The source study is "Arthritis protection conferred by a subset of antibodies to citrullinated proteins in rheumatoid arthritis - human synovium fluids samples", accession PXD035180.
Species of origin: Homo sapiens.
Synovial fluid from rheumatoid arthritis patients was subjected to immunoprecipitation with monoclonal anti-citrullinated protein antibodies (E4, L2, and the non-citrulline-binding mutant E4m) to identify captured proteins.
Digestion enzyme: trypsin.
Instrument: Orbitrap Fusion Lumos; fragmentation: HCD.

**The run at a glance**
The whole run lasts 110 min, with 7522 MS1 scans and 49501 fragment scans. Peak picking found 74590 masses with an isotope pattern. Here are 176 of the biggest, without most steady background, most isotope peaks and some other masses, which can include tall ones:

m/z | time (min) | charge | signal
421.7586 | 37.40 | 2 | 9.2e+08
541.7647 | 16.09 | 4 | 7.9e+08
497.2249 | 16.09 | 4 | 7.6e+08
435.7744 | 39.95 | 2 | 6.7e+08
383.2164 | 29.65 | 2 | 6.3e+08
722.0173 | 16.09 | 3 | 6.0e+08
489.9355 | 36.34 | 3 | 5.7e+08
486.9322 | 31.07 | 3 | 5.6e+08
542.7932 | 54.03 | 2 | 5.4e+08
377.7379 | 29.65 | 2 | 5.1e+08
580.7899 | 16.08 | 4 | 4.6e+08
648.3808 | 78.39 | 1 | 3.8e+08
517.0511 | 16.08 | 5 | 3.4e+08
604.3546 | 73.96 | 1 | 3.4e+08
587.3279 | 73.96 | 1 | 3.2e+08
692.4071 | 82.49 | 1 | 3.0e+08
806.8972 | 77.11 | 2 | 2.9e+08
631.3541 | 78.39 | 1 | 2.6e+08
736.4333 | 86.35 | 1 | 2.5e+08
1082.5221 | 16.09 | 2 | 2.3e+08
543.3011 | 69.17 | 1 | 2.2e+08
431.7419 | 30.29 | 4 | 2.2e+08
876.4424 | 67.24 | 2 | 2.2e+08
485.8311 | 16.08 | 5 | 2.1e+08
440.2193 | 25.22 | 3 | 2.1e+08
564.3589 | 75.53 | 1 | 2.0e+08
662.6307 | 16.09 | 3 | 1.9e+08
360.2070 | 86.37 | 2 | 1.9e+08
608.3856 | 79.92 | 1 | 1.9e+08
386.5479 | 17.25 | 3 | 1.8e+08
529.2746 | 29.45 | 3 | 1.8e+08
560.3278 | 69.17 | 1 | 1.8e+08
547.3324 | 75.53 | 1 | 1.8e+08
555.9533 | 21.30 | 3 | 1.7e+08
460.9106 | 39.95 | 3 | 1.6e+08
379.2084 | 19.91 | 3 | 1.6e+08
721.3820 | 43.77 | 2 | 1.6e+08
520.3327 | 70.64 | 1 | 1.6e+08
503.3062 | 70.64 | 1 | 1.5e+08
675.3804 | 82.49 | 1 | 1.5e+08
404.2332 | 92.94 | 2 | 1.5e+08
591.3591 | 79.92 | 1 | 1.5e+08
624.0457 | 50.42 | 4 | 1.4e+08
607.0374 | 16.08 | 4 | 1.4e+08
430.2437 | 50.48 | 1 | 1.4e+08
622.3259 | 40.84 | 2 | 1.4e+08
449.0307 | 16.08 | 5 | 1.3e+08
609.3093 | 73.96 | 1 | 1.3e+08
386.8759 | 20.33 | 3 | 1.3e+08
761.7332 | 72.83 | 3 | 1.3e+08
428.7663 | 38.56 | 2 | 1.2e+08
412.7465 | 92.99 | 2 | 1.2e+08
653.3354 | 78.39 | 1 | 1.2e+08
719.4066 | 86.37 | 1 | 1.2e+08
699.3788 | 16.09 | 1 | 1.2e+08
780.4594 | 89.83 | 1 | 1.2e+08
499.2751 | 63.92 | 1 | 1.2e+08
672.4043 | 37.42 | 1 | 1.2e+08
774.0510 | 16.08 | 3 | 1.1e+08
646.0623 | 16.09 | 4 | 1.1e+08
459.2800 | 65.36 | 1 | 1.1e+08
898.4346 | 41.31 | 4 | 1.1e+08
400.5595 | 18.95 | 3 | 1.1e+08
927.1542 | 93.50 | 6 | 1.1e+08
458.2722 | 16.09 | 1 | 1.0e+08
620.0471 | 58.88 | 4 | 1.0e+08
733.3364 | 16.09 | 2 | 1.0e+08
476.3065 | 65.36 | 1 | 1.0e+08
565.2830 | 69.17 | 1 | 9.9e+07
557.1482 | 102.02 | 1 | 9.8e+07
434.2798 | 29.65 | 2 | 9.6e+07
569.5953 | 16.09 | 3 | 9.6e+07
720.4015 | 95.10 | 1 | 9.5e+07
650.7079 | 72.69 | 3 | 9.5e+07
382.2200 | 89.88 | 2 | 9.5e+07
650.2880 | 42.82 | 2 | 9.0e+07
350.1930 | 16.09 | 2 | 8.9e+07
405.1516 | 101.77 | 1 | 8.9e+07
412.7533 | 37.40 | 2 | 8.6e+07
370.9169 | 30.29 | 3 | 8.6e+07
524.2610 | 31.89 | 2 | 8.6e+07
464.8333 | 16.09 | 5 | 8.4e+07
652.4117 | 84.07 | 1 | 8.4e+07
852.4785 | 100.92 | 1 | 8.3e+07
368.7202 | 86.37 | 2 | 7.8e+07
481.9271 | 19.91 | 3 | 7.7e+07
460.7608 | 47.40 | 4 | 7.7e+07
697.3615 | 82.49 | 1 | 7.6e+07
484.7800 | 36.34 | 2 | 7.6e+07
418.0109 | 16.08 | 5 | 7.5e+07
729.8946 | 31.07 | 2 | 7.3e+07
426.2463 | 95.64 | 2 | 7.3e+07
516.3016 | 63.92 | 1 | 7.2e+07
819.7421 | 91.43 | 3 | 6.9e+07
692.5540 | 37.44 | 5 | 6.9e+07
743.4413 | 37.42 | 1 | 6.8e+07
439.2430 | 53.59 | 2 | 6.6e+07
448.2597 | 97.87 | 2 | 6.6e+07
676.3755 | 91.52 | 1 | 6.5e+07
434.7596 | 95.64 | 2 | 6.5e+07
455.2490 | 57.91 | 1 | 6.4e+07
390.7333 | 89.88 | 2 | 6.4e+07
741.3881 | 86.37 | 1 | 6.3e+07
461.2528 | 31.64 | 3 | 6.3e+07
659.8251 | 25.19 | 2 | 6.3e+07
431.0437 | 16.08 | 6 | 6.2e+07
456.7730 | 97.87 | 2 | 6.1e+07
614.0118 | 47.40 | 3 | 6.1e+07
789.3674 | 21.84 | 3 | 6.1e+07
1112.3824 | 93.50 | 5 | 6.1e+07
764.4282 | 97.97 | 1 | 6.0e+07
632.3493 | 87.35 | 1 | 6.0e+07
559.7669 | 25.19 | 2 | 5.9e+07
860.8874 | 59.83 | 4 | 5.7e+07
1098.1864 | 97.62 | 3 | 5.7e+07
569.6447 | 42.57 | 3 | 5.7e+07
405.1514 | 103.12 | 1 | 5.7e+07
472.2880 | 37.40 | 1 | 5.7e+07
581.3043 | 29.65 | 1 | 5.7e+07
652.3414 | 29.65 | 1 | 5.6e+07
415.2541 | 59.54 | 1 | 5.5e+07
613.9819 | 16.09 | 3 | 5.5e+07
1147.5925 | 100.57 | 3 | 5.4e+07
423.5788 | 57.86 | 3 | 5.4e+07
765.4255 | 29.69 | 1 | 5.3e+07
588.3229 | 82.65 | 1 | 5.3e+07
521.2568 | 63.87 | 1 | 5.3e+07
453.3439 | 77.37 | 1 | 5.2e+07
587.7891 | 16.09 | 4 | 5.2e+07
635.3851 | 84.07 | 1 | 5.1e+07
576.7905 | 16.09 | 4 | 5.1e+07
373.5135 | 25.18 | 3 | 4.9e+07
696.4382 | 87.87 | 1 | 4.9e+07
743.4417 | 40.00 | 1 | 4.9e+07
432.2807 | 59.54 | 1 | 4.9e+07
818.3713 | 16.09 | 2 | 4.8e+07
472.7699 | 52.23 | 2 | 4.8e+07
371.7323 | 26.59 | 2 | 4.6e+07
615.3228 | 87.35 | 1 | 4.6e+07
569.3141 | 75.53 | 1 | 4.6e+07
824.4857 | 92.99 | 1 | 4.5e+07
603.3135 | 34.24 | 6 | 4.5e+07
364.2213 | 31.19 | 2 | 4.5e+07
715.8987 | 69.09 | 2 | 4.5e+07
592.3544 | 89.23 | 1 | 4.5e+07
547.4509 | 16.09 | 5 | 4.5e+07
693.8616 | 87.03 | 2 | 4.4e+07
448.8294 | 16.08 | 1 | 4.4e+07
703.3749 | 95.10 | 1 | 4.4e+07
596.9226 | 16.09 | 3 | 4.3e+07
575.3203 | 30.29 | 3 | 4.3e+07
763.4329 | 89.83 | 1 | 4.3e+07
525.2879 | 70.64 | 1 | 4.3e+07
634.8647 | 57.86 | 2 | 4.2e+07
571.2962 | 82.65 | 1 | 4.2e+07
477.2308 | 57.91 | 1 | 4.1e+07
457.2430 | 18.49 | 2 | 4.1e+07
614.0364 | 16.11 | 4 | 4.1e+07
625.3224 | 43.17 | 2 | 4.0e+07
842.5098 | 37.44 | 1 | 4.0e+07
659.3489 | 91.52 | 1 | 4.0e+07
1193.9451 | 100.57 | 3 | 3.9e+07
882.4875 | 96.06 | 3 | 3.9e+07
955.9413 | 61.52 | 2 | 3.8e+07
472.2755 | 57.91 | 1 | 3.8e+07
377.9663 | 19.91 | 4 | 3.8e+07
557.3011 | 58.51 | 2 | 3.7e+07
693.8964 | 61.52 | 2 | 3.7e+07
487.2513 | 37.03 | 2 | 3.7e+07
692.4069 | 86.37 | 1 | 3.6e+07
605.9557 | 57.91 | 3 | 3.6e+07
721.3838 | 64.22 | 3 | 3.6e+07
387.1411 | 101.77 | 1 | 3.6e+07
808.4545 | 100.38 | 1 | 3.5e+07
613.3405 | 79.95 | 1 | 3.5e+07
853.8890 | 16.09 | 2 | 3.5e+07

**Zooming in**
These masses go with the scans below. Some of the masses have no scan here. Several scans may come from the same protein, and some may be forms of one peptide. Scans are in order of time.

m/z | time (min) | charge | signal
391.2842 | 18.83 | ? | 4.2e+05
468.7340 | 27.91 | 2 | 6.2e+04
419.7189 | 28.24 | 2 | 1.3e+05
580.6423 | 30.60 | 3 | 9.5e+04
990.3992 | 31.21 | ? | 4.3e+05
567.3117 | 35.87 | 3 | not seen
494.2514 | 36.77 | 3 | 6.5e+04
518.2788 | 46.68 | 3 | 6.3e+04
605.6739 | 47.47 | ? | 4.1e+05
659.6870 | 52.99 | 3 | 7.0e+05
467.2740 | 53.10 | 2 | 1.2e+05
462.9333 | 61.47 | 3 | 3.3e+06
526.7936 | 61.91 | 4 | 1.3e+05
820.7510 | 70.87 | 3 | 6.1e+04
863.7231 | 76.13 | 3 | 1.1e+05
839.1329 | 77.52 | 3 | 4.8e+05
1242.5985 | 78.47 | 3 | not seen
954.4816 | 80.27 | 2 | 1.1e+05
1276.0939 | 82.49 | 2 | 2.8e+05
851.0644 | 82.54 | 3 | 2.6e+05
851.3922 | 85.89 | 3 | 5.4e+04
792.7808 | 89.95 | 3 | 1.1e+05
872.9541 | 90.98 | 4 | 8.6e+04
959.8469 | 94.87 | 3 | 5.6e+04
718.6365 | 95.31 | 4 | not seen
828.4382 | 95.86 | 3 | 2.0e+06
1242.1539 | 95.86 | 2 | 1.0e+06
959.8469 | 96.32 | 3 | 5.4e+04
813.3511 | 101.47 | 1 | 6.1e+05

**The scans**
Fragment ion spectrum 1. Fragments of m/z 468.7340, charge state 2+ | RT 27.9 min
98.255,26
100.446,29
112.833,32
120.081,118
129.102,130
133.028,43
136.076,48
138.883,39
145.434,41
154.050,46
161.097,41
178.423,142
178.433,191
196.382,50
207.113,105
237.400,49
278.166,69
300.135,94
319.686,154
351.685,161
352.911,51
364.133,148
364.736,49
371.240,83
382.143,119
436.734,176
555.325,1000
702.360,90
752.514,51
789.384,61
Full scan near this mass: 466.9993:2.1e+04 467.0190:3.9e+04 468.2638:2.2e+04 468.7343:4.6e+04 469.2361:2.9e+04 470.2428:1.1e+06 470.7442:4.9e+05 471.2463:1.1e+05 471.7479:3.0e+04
Identified fragments:
mz,ion
120.081,Imm-F
207.113,a2
278.166,y5^2
319.686,y6-CH4SO^2
351.685,y6^2
364.133,b3-H2O
371.240,y3
382.143,b3
436.734,parent-CH4SO^2
555.325,y5
702.360,y6
Call: FSM[Oxidation]PSPVR
Conf.: 99%
From: Cartilage acidic protein 1 (CRTAC1, Q9NQ79)

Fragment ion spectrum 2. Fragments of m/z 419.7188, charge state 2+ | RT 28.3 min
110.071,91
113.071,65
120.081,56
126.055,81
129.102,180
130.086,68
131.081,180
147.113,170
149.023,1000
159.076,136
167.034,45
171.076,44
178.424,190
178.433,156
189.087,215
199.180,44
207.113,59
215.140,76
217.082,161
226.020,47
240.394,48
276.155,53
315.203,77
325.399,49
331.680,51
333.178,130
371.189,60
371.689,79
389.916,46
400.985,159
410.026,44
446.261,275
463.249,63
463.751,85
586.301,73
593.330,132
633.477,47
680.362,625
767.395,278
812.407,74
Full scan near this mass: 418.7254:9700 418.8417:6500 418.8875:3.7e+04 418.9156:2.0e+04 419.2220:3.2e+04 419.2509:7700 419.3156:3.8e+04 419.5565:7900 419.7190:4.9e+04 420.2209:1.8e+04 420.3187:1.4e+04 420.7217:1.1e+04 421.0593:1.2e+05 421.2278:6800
Identified fragments:
mz,ion
120.081,Imm-F
129.102,y1-H2O
130.086,y1-NH3
131.081,a2
147.113,y1
159.076,b2
276.155,y2
331.680,y6-H2O^2
333.178,y3
446.261,y4
593.330,y5
680.362,y6
767.395,y7
Call: ASSFLGEK
Conf.: 99%
From: Complement C4-B (C4B, P0C0L5)

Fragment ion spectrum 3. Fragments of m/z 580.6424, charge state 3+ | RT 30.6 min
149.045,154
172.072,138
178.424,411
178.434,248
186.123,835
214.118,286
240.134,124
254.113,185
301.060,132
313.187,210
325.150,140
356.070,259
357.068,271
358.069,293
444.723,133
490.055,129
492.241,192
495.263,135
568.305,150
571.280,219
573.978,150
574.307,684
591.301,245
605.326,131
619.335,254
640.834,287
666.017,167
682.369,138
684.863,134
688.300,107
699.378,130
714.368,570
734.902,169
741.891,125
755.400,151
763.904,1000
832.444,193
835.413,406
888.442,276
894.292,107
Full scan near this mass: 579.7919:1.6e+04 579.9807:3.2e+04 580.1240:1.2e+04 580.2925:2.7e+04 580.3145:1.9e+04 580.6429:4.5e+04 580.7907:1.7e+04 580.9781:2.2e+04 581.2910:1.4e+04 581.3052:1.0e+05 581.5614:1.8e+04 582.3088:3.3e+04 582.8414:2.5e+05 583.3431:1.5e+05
Identified fragments:
mz,ion
186.123,a2
214.118,b2
313.187,b3
591.301,y11^2
640.834,y12^2
682.369,y13-CH4SO^2
714.368,y13^2
763.904,y14^2
Call: NVVFVIDKSGSM[Oxidation]SGRK
Conf.: 90%
From: Inter-alpha-trypsin inhibitor heavy chain H4 (ITIH4, Q14624)

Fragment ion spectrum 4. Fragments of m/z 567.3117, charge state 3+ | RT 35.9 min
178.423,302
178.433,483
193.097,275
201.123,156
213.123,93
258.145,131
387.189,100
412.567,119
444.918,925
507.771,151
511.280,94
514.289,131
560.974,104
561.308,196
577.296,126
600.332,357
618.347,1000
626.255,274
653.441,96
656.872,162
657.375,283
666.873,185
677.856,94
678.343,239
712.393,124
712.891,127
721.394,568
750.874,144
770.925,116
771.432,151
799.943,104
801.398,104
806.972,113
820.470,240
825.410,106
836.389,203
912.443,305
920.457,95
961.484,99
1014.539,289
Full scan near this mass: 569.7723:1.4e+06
Identified fragments: no ion series assigned
Call: no confident match

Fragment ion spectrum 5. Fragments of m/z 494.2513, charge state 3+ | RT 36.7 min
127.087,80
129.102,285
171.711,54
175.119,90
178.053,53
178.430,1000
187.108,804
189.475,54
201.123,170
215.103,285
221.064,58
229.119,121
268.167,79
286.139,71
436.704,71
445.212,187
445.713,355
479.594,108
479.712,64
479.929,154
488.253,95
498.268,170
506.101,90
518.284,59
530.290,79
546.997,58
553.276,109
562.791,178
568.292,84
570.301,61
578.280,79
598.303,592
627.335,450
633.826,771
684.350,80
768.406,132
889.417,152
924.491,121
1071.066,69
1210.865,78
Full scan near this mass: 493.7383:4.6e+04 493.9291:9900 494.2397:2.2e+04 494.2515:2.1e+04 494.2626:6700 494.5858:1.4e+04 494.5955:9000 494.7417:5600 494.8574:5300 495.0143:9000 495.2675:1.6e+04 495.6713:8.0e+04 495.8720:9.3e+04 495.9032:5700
Identified fragments:
mz,ion
175.119,y1
187.108,a2
215.103,b2
286.139,b3
488.253,parent-H2O^3
498.268,y10^2
553.276,y5
562.791,y11^2
598.303,y12^2
633.826,y13^2
768.406,y7
924.491,y9
Call: DVAAEAGVSKYTGGR
Conf.: 99%
From: Cartilage acidic protein 1 (CRTAC1, Q9NQ79)

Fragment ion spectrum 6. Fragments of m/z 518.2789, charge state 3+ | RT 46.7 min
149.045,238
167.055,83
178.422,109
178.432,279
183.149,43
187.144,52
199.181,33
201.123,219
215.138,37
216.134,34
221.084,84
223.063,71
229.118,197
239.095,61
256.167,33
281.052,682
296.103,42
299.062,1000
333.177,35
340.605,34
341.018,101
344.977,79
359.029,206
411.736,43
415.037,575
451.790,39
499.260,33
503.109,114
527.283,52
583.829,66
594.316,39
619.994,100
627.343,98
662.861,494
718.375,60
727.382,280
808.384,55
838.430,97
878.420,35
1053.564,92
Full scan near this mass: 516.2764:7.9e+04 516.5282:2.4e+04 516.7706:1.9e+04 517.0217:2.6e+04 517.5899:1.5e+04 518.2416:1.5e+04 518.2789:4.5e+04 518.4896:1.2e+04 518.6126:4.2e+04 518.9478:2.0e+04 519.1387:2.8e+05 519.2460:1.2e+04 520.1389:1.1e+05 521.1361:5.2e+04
Identified fragments:
mz,ion
201.123,a2
229.118,b2
333.177,y3
527.283,y10^2
583.829,y11^2
627.343,y12^2
662.861,y13^2
718.375,y14-H2O^2
727.382,y14^2
838.430,y8
1053.564,y10
Call: VEASISKASSFLGEK
Conf.: 99%
From: Complement C4-B (C4B, P0C0L5)

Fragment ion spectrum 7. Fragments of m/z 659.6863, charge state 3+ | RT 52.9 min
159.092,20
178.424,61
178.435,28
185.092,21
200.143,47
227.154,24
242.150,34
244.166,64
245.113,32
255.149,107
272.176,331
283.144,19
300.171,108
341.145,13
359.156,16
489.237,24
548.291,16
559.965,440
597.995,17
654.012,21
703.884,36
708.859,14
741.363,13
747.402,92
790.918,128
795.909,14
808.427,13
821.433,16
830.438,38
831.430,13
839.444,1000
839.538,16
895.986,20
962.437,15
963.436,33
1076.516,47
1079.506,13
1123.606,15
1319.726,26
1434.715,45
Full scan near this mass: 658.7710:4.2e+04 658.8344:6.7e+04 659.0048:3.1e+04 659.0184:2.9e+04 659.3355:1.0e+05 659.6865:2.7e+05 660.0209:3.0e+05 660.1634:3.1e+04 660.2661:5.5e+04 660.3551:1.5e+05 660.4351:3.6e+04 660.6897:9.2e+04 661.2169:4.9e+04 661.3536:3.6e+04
Identified fragments:
mz,ion
159.092,Imm-W
185.092,PS internal
244.166,y2
272.176,a2
300.171,b2
359.156,PSSS internal
559.965,y16^3
654.012,parent-NH3^3
703.884,y13^2
747.402,y14^2
790.918,y15^2
830.438,y16-H2O^2
839.444,y16^2
895.986,y17^2
1123.606,y10
1319.726,y12
Call: WLPSSSPVTGYRVTTTPK
Conf.: 90%
From: Fibronectin (FN1, P02751)

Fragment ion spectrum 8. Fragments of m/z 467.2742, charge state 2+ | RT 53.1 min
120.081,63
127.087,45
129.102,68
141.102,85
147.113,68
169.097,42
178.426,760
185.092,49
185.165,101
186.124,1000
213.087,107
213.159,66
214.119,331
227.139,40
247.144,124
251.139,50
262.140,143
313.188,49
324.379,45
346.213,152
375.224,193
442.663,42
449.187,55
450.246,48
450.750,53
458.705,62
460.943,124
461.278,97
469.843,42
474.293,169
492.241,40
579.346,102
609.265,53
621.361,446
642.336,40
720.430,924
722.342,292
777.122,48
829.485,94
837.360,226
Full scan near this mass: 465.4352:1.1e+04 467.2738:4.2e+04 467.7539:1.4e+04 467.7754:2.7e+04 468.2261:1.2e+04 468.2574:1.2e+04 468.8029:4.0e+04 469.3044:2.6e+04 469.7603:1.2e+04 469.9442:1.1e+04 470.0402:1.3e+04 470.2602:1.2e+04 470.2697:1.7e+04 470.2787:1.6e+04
Identified fragments:
mz,ion
120.081,Imm-F
129.102,y1-H2O
147.113,y1
185.165,VI-CO internal
186.124,a2
213.159,VI internal
214.119,b2
247.144,VF internal
262.140,y2
313.188,b3
346.213,VVF internal
375.224,y3
474.293,y4
621.361,y5
720.430,y6
Call: NVVFVIDK
Conf.: 99%
From: Inter-alpha-trypsin inhibitor heavy chain H4 (ITIH4, Q14624)

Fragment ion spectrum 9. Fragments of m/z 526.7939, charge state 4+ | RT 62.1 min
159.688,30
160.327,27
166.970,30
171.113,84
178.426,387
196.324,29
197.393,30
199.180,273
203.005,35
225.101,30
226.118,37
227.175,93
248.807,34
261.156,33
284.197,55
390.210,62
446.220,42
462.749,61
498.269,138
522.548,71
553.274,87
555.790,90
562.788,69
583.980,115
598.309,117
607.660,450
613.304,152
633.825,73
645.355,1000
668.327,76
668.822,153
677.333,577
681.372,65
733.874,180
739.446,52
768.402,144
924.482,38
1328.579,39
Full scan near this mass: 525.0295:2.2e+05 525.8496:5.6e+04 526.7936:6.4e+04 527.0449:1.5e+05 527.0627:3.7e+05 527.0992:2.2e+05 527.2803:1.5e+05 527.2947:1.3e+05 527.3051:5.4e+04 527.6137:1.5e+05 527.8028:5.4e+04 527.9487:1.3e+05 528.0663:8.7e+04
Relative to scan 5, this peptide measures about 623.41 Da heavier. The peaks in common include scan 5's y5, y7, y9, y10^2, y11^2, y12^2 and y13^2.
Identified fragments:
mz,ion
171.113,b2
199.180,IL-CO internal
227.175,IL internal
284.197,b3
390.210,y4
462.749,y9^2
498.269,y10^2
553.274,y5
562.788,y11^2
583.980,y17^3
598.309,y12^2
607.660,y18^3
633.825,y13^2
645.355,y19^3
681.372,y6
739.446,b7
768.402,y7
924.482,y9
Call: GILALRDVAAEAGVSKYTGGR
Conf.: 99%
From: Cartilage acidic protein 1 (CRTAC1, Q9NQ79)

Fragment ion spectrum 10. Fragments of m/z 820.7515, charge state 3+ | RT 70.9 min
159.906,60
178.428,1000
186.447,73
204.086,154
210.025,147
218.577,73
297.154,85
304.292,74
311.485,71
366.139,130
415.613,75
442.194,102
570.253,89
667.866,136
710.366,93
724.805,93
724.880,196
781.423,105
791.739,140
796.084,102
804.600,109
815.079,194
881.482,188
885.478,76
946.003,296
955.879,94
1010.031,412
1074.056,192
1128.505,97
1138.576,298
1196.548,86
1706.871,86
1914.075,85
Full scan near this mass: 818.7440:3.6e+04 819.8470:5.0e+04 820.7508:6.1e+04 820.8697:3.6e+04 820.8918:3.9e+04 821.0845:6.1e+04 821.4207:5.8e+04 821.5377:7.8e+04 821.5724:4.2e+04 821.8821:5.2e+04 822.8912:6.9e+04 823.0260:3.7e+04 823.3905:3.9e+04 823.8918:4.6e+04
Identified fragments:
mz,ion
442.194,b4
570.253,b5
724.880,y12^2
781.423,y13^2
791.739,y20^3
815.079,parent-NH3^3
881.482,y15^2
946.003,y16^2
1010.031,y17^2
1074.056,y18^2
1138.576,y19^2
Call: SPEQQETVLDGNLIIRYDVDR
Conf.: 90%
From: Inter-alpha-trypsin inhibitor heavy chain H4 (ITIH4, Q14624)

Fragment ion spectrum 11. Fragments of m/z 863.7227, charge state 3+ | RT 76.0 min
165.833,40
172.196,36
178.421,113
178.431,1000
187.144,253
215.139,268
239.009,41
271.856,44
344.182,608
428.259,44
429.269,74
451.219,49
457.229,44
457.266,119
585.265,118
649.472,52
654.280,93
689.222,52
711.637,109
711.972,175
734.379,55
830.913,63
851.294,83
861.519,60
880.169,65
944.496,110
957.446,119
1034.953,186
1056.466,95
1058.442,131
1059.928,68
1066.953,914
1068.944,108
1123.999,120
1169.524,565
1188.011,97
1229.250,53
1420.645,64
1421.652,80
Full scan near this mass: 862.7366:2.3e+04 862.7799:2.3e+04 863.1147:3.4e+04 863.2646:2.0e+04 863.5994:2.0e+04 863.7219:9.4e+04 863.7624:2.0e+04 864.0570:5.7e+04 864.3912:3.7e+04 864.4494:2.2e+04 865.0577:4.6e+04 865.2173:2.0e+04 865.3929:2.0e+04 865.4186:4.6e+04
Identified fragments:
mz,ion
187.144,a2
215.139,b2
344.182,b3
429.269,a4
457.266,b4
585.265,y10^2
957.446,y8
1034.953,y19-CH4SO^2
1058.442,y19-NH3^2
1066.953,y19^2
1169.524,y10
1188.011,y21^2
1420.645,b13
1421.652,b13 M+1
Call: TLEIPGNSDPNM[Oxidation]IPDGDFNSYVR and a sodium ion in place of a proton (+21.982 Da), position not fixed by the fragments
Conf.: 30%
Alternatives: TLEIP[Oxidation]GNSDPNMIPDGDFNSYVR + a sodium ion in place of a proton (+21.982 Da) (site open) 10%; something else 60%
These differ only in where the modification sits.
From: Complement C4-B (C4B, P0C0L5) (or a close relative), if the peptide is right

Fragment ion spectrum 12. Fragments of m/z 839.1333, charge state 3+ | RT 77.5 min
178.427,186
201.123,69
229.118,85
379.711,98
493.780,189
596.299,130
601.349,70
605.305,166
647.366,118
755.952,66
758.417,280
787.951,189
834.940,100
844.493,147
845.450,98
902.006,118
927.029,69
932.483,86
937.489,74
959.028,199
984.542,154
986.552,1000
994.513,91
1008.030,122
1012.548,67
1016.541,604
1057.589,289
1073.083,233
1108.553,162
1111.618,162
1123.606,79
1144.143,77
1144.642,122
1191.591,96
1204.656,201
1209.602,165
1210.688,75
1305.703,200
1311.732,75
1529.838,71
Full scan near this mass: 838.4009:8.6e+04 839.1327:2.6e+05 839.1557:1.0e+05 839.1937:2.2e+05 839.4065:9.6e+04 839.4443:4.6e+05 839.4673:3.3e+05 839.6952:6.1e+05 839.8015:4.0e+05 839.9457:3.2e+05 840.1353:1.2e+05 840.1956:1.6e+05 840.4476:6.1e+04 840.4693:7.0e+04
Identified fragments:
mz,ion
201.123,a2
229.118,b2
493.780,y9^2
647.366,b13-H2O^2
959.028,y18^2
986.552,y9
1012.548,b10
1057.589,y10
1111.618,b11
1144.143,y22^2
1144.642,y22^2 M+1
1204.656,y11
1210.688,b12
1305.703,y12
1311.732,b13
1529.838,b15
Call: VETGVLKPGMVVTFAPVNVTTEVK
Conf.: 90%
From: Elongation factor 1-alpha 1 (EEF1A1, P68104) (or a close relative)

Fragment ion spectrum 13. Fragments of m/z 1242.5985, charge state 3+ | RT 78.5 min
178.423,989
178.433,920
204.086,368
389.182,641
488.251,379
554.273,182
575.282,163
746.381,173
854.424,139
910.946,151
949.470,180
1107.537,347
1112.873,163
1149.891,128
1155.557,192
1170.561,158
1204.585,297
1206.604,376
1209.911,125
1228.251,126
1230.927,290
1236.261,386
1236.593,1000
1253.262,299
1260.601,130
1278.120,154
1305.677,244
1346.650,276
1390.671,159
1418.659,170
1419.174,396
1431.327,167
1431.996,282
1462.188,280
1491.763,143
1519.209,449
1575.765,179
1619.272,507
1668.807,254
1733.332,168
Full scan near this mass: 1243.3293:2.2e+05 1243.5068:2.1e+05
Identified fragments: no ion series assigned
Call: not identified

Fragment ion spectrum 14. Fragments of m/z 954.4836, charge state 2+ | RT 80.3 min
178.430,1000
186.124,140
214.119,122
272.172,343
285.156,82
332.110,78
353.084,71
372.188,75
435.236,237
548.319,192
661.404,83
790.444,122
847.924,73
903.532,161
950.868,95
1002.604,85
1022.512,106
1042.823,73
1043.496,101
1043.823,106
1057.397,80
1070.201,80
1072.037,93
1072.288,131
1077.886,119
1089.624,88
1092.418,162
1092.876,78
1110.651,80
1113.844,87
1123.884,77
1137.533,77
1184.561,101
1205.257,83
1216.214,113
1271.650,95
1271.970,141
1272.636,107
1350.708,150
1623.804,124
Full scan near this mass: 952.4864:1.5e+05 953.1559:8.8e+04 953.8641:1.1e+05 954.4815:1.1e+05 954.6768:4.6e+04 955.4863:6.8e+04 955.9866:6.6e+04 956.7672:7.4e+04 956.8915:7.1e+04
Identified fragments:
mz,ion
186.124,a2
214.119,b2
272.172,y2
285.156,b3
372.188,b4
435.236,y3
548.319,y4
661.404,y5
790.444,y6
847.924,y15^2
903.532,y7
1002.604,y8
1089.624,y9
1350.708,y11
1623.804,y14
Call: NVASGEM[Oxidation]NSVLEILYPR
Conf.: 99%
From: Cartilage acidic protein 1 (CRTAC1, Q9NQ79)

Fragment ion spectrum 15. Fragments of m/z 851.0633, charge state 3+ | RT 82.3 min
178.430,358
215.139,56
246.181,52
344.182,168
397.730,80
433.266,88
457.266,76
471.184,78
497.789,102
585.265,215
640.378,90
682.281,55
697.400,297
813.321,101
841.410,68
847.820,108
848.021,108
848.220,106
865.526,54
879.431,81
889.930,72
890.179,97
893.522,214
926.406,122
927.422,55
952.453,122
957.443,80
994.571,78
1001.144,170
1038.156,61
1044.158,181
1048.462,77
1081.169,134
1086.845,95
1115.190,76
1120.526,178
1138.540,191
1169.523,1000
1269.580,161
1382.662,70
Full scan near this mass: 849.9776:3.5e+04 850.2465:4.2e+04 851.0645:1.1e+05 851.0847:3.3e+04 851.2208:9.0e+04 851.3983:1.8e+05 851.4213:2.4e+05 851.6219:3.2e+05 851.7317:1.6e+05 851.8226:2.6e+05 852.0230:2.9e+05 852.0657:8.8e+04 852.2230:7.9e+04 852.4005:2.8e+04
Identified fragments:
mz,ion
215.139,b2
344.182,b3
457.266,b4
471.184,PGNSD internal
585.265,y10^2
957.443,y8
1120.526,b11-H2O
1138.540,b11
1169.523,y10
1269.580,b12
1382.662,b13
Call: TLEIPGNSDPNMIPDGDFNSYVR
Conf.: 90%
From: Complement C4-B (C4B, P0C0L5) (or a close relative)

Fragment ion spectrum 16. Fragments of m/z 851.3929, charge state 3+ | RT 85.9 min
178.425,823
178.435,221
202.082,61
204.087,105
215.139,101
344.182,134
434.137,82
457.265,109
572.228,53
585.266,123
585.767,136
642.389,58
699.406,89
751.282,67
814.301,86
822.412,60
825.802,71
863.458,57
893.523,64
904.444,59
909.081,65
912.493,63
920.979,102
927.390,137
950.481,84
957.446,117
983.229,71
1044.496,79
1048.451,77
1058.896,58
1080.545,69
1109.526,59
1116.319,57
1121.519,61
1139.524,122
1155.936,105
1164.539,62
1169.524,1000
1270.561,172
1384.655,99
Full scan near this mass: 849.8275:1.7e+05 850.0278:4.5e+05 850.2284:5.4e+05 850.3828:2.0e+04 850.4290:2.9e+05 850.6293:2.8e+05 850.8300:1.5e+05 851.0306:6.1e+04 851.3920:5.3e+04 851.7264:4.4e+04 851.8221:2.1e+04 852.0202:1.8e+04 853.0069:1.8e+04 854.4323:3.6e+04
Against scan 15, this peptide measures about 0.99 Da heavier. The peaks in common include scan 15's b2, b3, b4, y8, y10 and y10^2. Shifted by that mass: that scan's b11 to 1139.524, b12 to 1270.561.
Identified fragments:
mz,ion
215.139,b2
344.182,b3
457.265,b4
585.266,y10^2
585.767,y10^2 M+1
957.446,y8
1048.451,y19^2
1121.519,b11-H2O
1139.524,b11
1169.524,y10
1270.561,b12
Call: TLEIPGNSDPN[Deamidated]MIPDGDFNSYVR
Conf.: 55%
Alternatives: TLEIPGN[Deamidated]SDPNMIPDGDFNSYVR 30%; something else 15%
These differ only in where the modification sits.
From: Complement C4-B (C4B, P0C0L5) (or a close relative)

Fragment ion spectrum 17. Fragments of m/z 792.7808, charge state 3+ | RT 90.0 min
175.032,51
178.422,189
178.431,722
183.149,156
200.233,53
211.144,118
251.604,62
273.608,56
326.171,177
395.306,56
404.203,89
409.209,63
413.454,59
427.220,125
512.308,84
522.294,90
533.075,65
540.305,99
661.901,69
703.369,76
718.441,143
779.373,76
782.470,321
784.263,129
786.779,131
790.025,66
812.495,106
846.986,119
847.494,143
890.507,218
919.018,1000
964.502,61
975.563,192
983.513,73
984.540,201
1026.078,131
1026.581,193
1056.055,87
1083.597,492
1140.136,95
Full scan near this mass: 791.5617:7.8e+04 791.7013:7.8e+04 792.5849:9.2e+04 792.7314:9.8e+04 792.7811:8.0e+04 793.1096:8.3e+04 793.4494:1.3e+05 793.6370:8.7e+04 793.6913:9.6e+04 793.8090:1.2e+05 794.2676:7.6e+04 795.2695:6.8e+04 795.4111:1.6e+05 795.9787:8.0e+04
Identified fragments:
mz,ion
183.149,a2
211.144,b2
326.171,b3
409.209,b4-H2O
427.220,b4
512.308,a5
522.294,b5-H2O
540.305,b5
661.901,y13^2
718.441,y14^2
782.470,y16^2
786.779,parent-H2O^3
846.986,y17^2
847.494,y17^2 M+1
890.507,y18^2
919.018,y19^2
975.563,y20^2
1026.078,y21^2
1026.581,y21^2 M+1
1083.597,y22^2
1140.136,y23^2
Call: PLDTLGSEGALSPGGVASLLRLPR
Conf.: 90%
From: Complement C4-B (C4B, P0C0L5) (or a close relative)

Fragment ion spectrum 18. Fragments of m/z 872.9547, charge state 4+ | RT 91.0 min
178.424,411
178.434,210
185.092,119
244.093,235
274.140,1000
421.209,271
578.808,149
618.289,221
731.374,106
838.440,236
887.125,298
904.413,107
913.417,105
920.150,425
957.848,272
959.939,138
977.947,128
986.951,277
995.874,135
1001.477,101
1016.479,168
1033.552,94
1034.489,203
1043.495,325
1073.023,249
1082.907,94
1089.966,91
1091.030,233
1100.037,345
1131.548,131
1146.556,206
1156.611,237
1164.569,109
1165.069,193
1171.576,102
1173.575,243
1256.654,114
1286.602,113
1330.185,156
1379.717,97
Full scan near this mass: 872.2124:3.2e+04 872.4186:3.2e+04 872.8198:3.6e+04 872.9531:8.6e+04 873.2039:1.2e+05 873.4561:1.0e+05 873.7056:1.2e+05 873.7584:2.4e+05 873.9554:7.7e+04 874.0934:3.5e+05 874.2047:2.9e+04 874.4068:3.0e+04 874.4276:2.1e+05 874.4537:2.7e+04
Identified fragments:
mz,ion
244.093,b2
578.808,y11^2
618.289,b5
731.374,b6
887.125,y24^3
920.150,y25^3
957.848,y26^3
1033.552,y28^3
1156.611,y11
1256.654,y23^2
1330.185,b24^2
1379.717,y25^2
Call: DQFNLIVFSTEATQWRPSLVPASAENVNKAR
Conf.: 90%
From: Inter-alpha-trypsin inhibitor heavy chain H4 (ITIH4, Q14624)

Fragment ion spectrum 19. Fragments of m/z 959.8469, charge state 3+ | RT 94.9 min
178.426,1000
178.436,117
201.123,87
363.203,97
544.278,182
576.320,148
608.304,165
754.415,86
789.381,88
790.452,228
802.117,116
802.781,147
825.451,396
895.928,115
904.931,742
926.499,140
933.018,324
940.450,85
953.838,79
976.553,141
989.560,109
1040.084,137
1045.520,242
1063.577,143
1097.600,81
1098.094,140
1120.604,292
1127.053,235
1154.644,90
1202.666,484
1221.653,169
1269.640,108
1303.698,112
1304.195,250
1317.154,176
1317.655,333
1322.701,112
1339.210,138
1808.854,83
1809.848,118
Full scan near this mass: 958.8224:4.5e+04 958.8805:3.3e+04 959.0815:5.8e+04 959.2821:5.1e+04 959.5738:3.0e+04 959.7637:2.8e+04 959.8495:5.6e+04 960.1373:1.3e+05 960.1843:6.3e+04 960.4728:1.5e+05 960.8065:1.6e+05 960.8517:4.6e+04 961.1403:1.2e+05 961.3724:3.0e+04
Identified fragments:
mz,ion
201.123,b2
933.018,y19^2
953.838,parent-H2O^3
989.560,y20^2
1040.084,y21^2
1097.600,y22^2
1098.094,y22^2 M+1
1202.666,y24^2
1303.698,b27^2
1304.195,b27^2 M+1
1339.210,y27^2
Call: VTASDPLDTLGSEGALSPGGVAS[Formyl]LLRLPR
Conf.: 10%
Alternatives: VTASDPLDTLGS[Formyl]EGALSPGGVASLLRLPR 10%; VTASDPLDTLGSEGALS[Formyl]PGGVASLLRLPR 10%; something else 70%
These differ only in where the modification sits.
From: Complement C4-B (C4B, P0C0L5) (or a close relative), if the peptide is right

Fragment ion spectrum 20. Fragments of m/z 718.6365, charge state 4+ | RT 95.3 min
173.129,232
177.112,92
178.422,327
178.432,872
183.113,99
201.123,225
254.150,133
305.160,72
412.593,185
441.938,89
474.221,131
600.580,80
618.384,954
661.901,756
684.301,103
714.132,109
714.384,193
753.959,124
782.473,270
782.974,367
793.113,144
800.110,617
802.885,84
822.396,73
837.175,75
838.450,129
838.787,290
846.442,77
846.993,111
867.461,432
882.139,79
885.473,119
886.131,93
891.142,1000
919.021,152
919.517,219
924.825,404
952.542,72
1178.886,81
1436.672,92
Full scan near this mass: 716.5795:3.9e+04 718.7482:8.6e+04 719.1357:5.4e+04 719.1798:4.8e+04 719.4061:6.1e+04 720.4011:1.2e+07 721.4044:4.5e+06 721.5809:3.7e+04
Identified fragments:
mz,ion
173.129,a2
183.113,b2-H2O
201.123,b2
254.150,b3-H2O
412.593,y12^3
474.221,b5
618.384,y12^2
661.901,y13^2
714.132,parent-H2O^4
714.384,parent-NH3^4
753.959,y15^2
782.473,y16^2
782.974,y16^2 M+1
800.110,y24^3
838.450,y25^3
838.787,y25^3 M+1
846.993,y17^2
867.461,y26^3
891.142,y27^3
919.021,y19^2
919.517,y19^2 M+1
924.825,y28^3
Call: VTASDPLDTLGSEGALSPGGVASLLRLPR with a sodium ion in place of a proton (+21.982 Da) (unlocalised)
Conf.: 40%
Alternatives: something else 60%
From: Complement C4-B (C4B, P0C0L5) (or a close relative), if the peptide is right

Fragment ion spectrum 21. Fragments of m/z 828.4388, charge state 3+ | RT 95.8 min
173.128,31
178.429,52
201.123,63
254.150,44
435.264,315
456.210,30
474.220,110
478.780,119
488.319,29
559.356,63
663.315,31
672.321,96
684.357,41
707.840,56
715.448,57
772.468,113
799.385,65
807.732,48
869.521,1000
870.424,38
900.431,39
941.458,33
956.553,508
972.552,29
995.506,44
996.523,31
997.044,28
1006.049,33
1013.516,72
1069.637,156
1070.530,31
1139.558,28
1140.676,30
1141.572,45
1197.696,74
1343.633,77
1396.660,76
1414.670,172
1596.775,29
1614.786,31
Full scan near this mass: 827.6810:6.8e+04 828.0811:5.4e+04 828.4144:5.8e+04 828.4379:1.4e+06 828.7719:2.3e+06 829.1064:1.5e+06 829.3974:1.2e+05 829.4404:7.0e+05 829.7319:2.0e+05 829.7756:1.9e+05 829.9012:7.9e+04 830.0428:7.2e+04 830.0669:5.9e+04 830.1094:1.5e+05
Identified fragments:
mz,ion
173.128,a2
201.123,b2
254.150,b3-H2O
435.264,y9^2
456.210,b5-H2O
474.220,b5
478.780,y10^2
488.319,y4
559.356,y5
684.357,b7
715.448,y7
772.468,y8
799.385,b8
869.521,y9
900.431,b9
956.553,y10
995.506,b10-H2O
1013.516,b10
1069.637,y11
1070.530,b11
1139.558,b12-H2O
1140.676,y12
1197.696,y13
1343.633,b14
1396.660,b15-H2O
1414.670,b15
1596.775,b17-H2O
1614.786,b17
Call: VTASDPLDTLGSEGALSPGGVASLLR
Conf.: 99%
From: Complement C4-B (C4B, P0C0L5) (or a close relative)

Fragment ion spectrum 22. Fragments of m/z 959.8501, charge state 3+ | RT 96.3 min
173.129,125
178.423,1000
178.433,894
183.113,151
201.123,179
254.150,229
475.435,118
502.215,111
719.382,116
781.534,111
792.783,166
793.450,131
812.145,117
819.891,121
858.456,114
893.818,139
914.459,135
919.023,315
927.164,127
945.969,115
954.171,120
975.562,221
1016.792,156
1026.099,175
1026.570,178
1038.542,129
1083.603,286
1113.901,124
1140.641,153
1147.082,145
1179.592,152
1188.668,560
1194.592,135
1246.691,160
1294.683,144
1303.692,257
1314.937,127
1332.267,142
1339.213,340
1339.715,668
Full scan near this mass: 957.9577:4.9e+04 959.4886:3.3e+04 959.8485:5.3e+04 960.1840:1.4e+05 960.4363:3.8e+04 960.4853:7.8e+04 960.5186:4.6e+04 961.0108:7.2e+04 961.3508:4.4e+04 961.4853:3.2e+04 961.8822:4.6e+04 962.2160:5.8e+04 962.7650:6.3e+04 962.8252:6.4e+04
Identified fragments:
mz,ion
173.129,a2
183.113,b2-H2O
201.123,b2
254.150,b3-H2O
502.215,b5
919.023,y19^2
954.171,parent-NH3^3
975.562,y20^2
1083.603,y22^2
1188.668,y24^2
1294.683,b27-H2O^2
1303.692,b27^2
1339.213,y27^2
1339.715,y27^2 M+1
Call: VTAS[Formyl]DPLDTLGSEGALSPGGVASLLRLPR
Conf.: 40%
Alternatives: something else 60%
From: Complement C4-B (C4B, P0C0L5) (or a close relative), if the peptide is right

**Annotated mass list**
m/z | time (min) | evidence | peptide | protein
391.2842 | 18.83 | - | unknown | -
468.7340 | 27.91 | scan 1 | FSM[Oxidation]PSPVR | CRTAC1
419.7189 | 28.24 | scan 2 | ASSFLGEK | C4B
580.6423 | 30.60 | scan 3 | NVVFVIDKSGSM[Oxidation]SGRK | ITIH4
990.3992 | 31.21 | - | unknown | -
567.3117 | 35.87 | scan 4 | unknown | -
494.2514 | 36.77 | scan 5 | DVAAEAGVSKYTGGR | CRTAC1
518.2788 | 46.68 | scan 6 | VEASISKASSFLGEK | C4B
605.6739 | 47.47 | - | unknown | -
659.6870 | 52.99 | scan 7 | WLPSSSPVTGYRVTTTPK | FN1
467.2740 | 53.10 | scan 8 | NVVFVIDK | ITIH4
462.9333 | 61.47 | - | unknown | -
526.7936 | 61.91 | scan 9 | GILALRDVAAEAGVSKYTGGR | CRTAC1
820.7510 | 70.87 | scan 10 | SPEQQETVLDGNLIIRYDVDR | ITIH4
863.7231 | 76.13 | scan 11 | TLEIPGNSDPNM[Oxidation]IPDGDFNSYVR and a sodium ion in place of a proton (+21.982 Da), position not fixed by the fragments (only a guess) | C4B (or a close relative), if the peptide is right
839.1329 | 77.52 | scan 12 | VETGVLKPGMVVTFAPVNVTTEVK | EEF1A1 (or a close relative)
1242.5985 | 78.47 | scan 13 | unknown | -
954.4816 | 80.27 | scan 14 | NVASGEM[Oxidation]NSVLEILYPR | CRTAC1
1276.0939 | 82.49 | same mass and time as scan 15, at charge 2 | TLEIPGNSDPNMIPDGDFNSYVR | C4B (or a close relative)
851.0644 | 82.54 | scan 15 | TLEIPGNSDPNMIPDGDFNSYVR | C4B (or a close relative)
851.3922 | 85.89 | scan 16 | TLEIPGNSDPN[Deamidated]MIPDGDFNSYVR (site uncertain) | C4B (or a close relative)
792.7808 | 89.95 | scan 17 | PLDTLGSEGALSPGGVASLLRLPR | C4B (or a close relative)
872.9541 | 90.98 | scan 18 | DQFNLIVFSTEATQWRPSLVPASAENVNKAR | ITIH4
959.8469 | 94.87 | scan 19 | VTASDPLDTLGSEGALSPGGVAS[Formyl]LLRLPR (only a guess) | C4B (or a close relative), if the peptide is right
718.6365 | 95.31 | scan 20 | VTASDPLDTLGSEGALSPGGVASLLRLPR with a sodium ion in place of a proton (+21.982 Da); the site is not settled (only a guess) | C4B (or a close relative), if the peptide is right
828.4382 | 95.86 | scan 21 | VTASDPLDTLGSEGALSPGGVASLLR | C4B (or a close relative)
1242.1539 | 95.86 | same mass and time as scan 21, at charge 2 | VTASDPLDTLGSEGALSPGGVASLLR | C4B (or a close relative)
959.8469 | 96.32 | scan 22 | VTAS[Formyl]DPLDTLGSEGALSPGGVASLLRLPR (only a guess) | C4B (or a close relative), if the peptide is right
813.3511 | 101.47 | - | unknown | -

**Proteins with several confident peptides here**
- Scans 1, 5, 9 and 14: 4 peptides of Cartilage acidic protein 1 (CRTAC1, Q9NQ79). These scans cover residues 221-241, 339-346 and 516-532 of its 661 residues.
- Scans 2, 6, 15, 16, 17 and 21: 5 peptides of Complement C4-B (C4B, P0C0L5). These scans cover residues 957-1008 and 1168-1182 of its 1744 residues. 3 of the peptides could also come from a close relative. Scans 11, 19, 20 and 22 may belong here too.
- Scans 3, 8, 10 and 18: 4 peptides of Inter-alpha-trypsin inhibitor heavy chain H4 (ITIH4, Q14624). These scans cover residues 225-245, 274-289 and 308-338 of its 930 residues.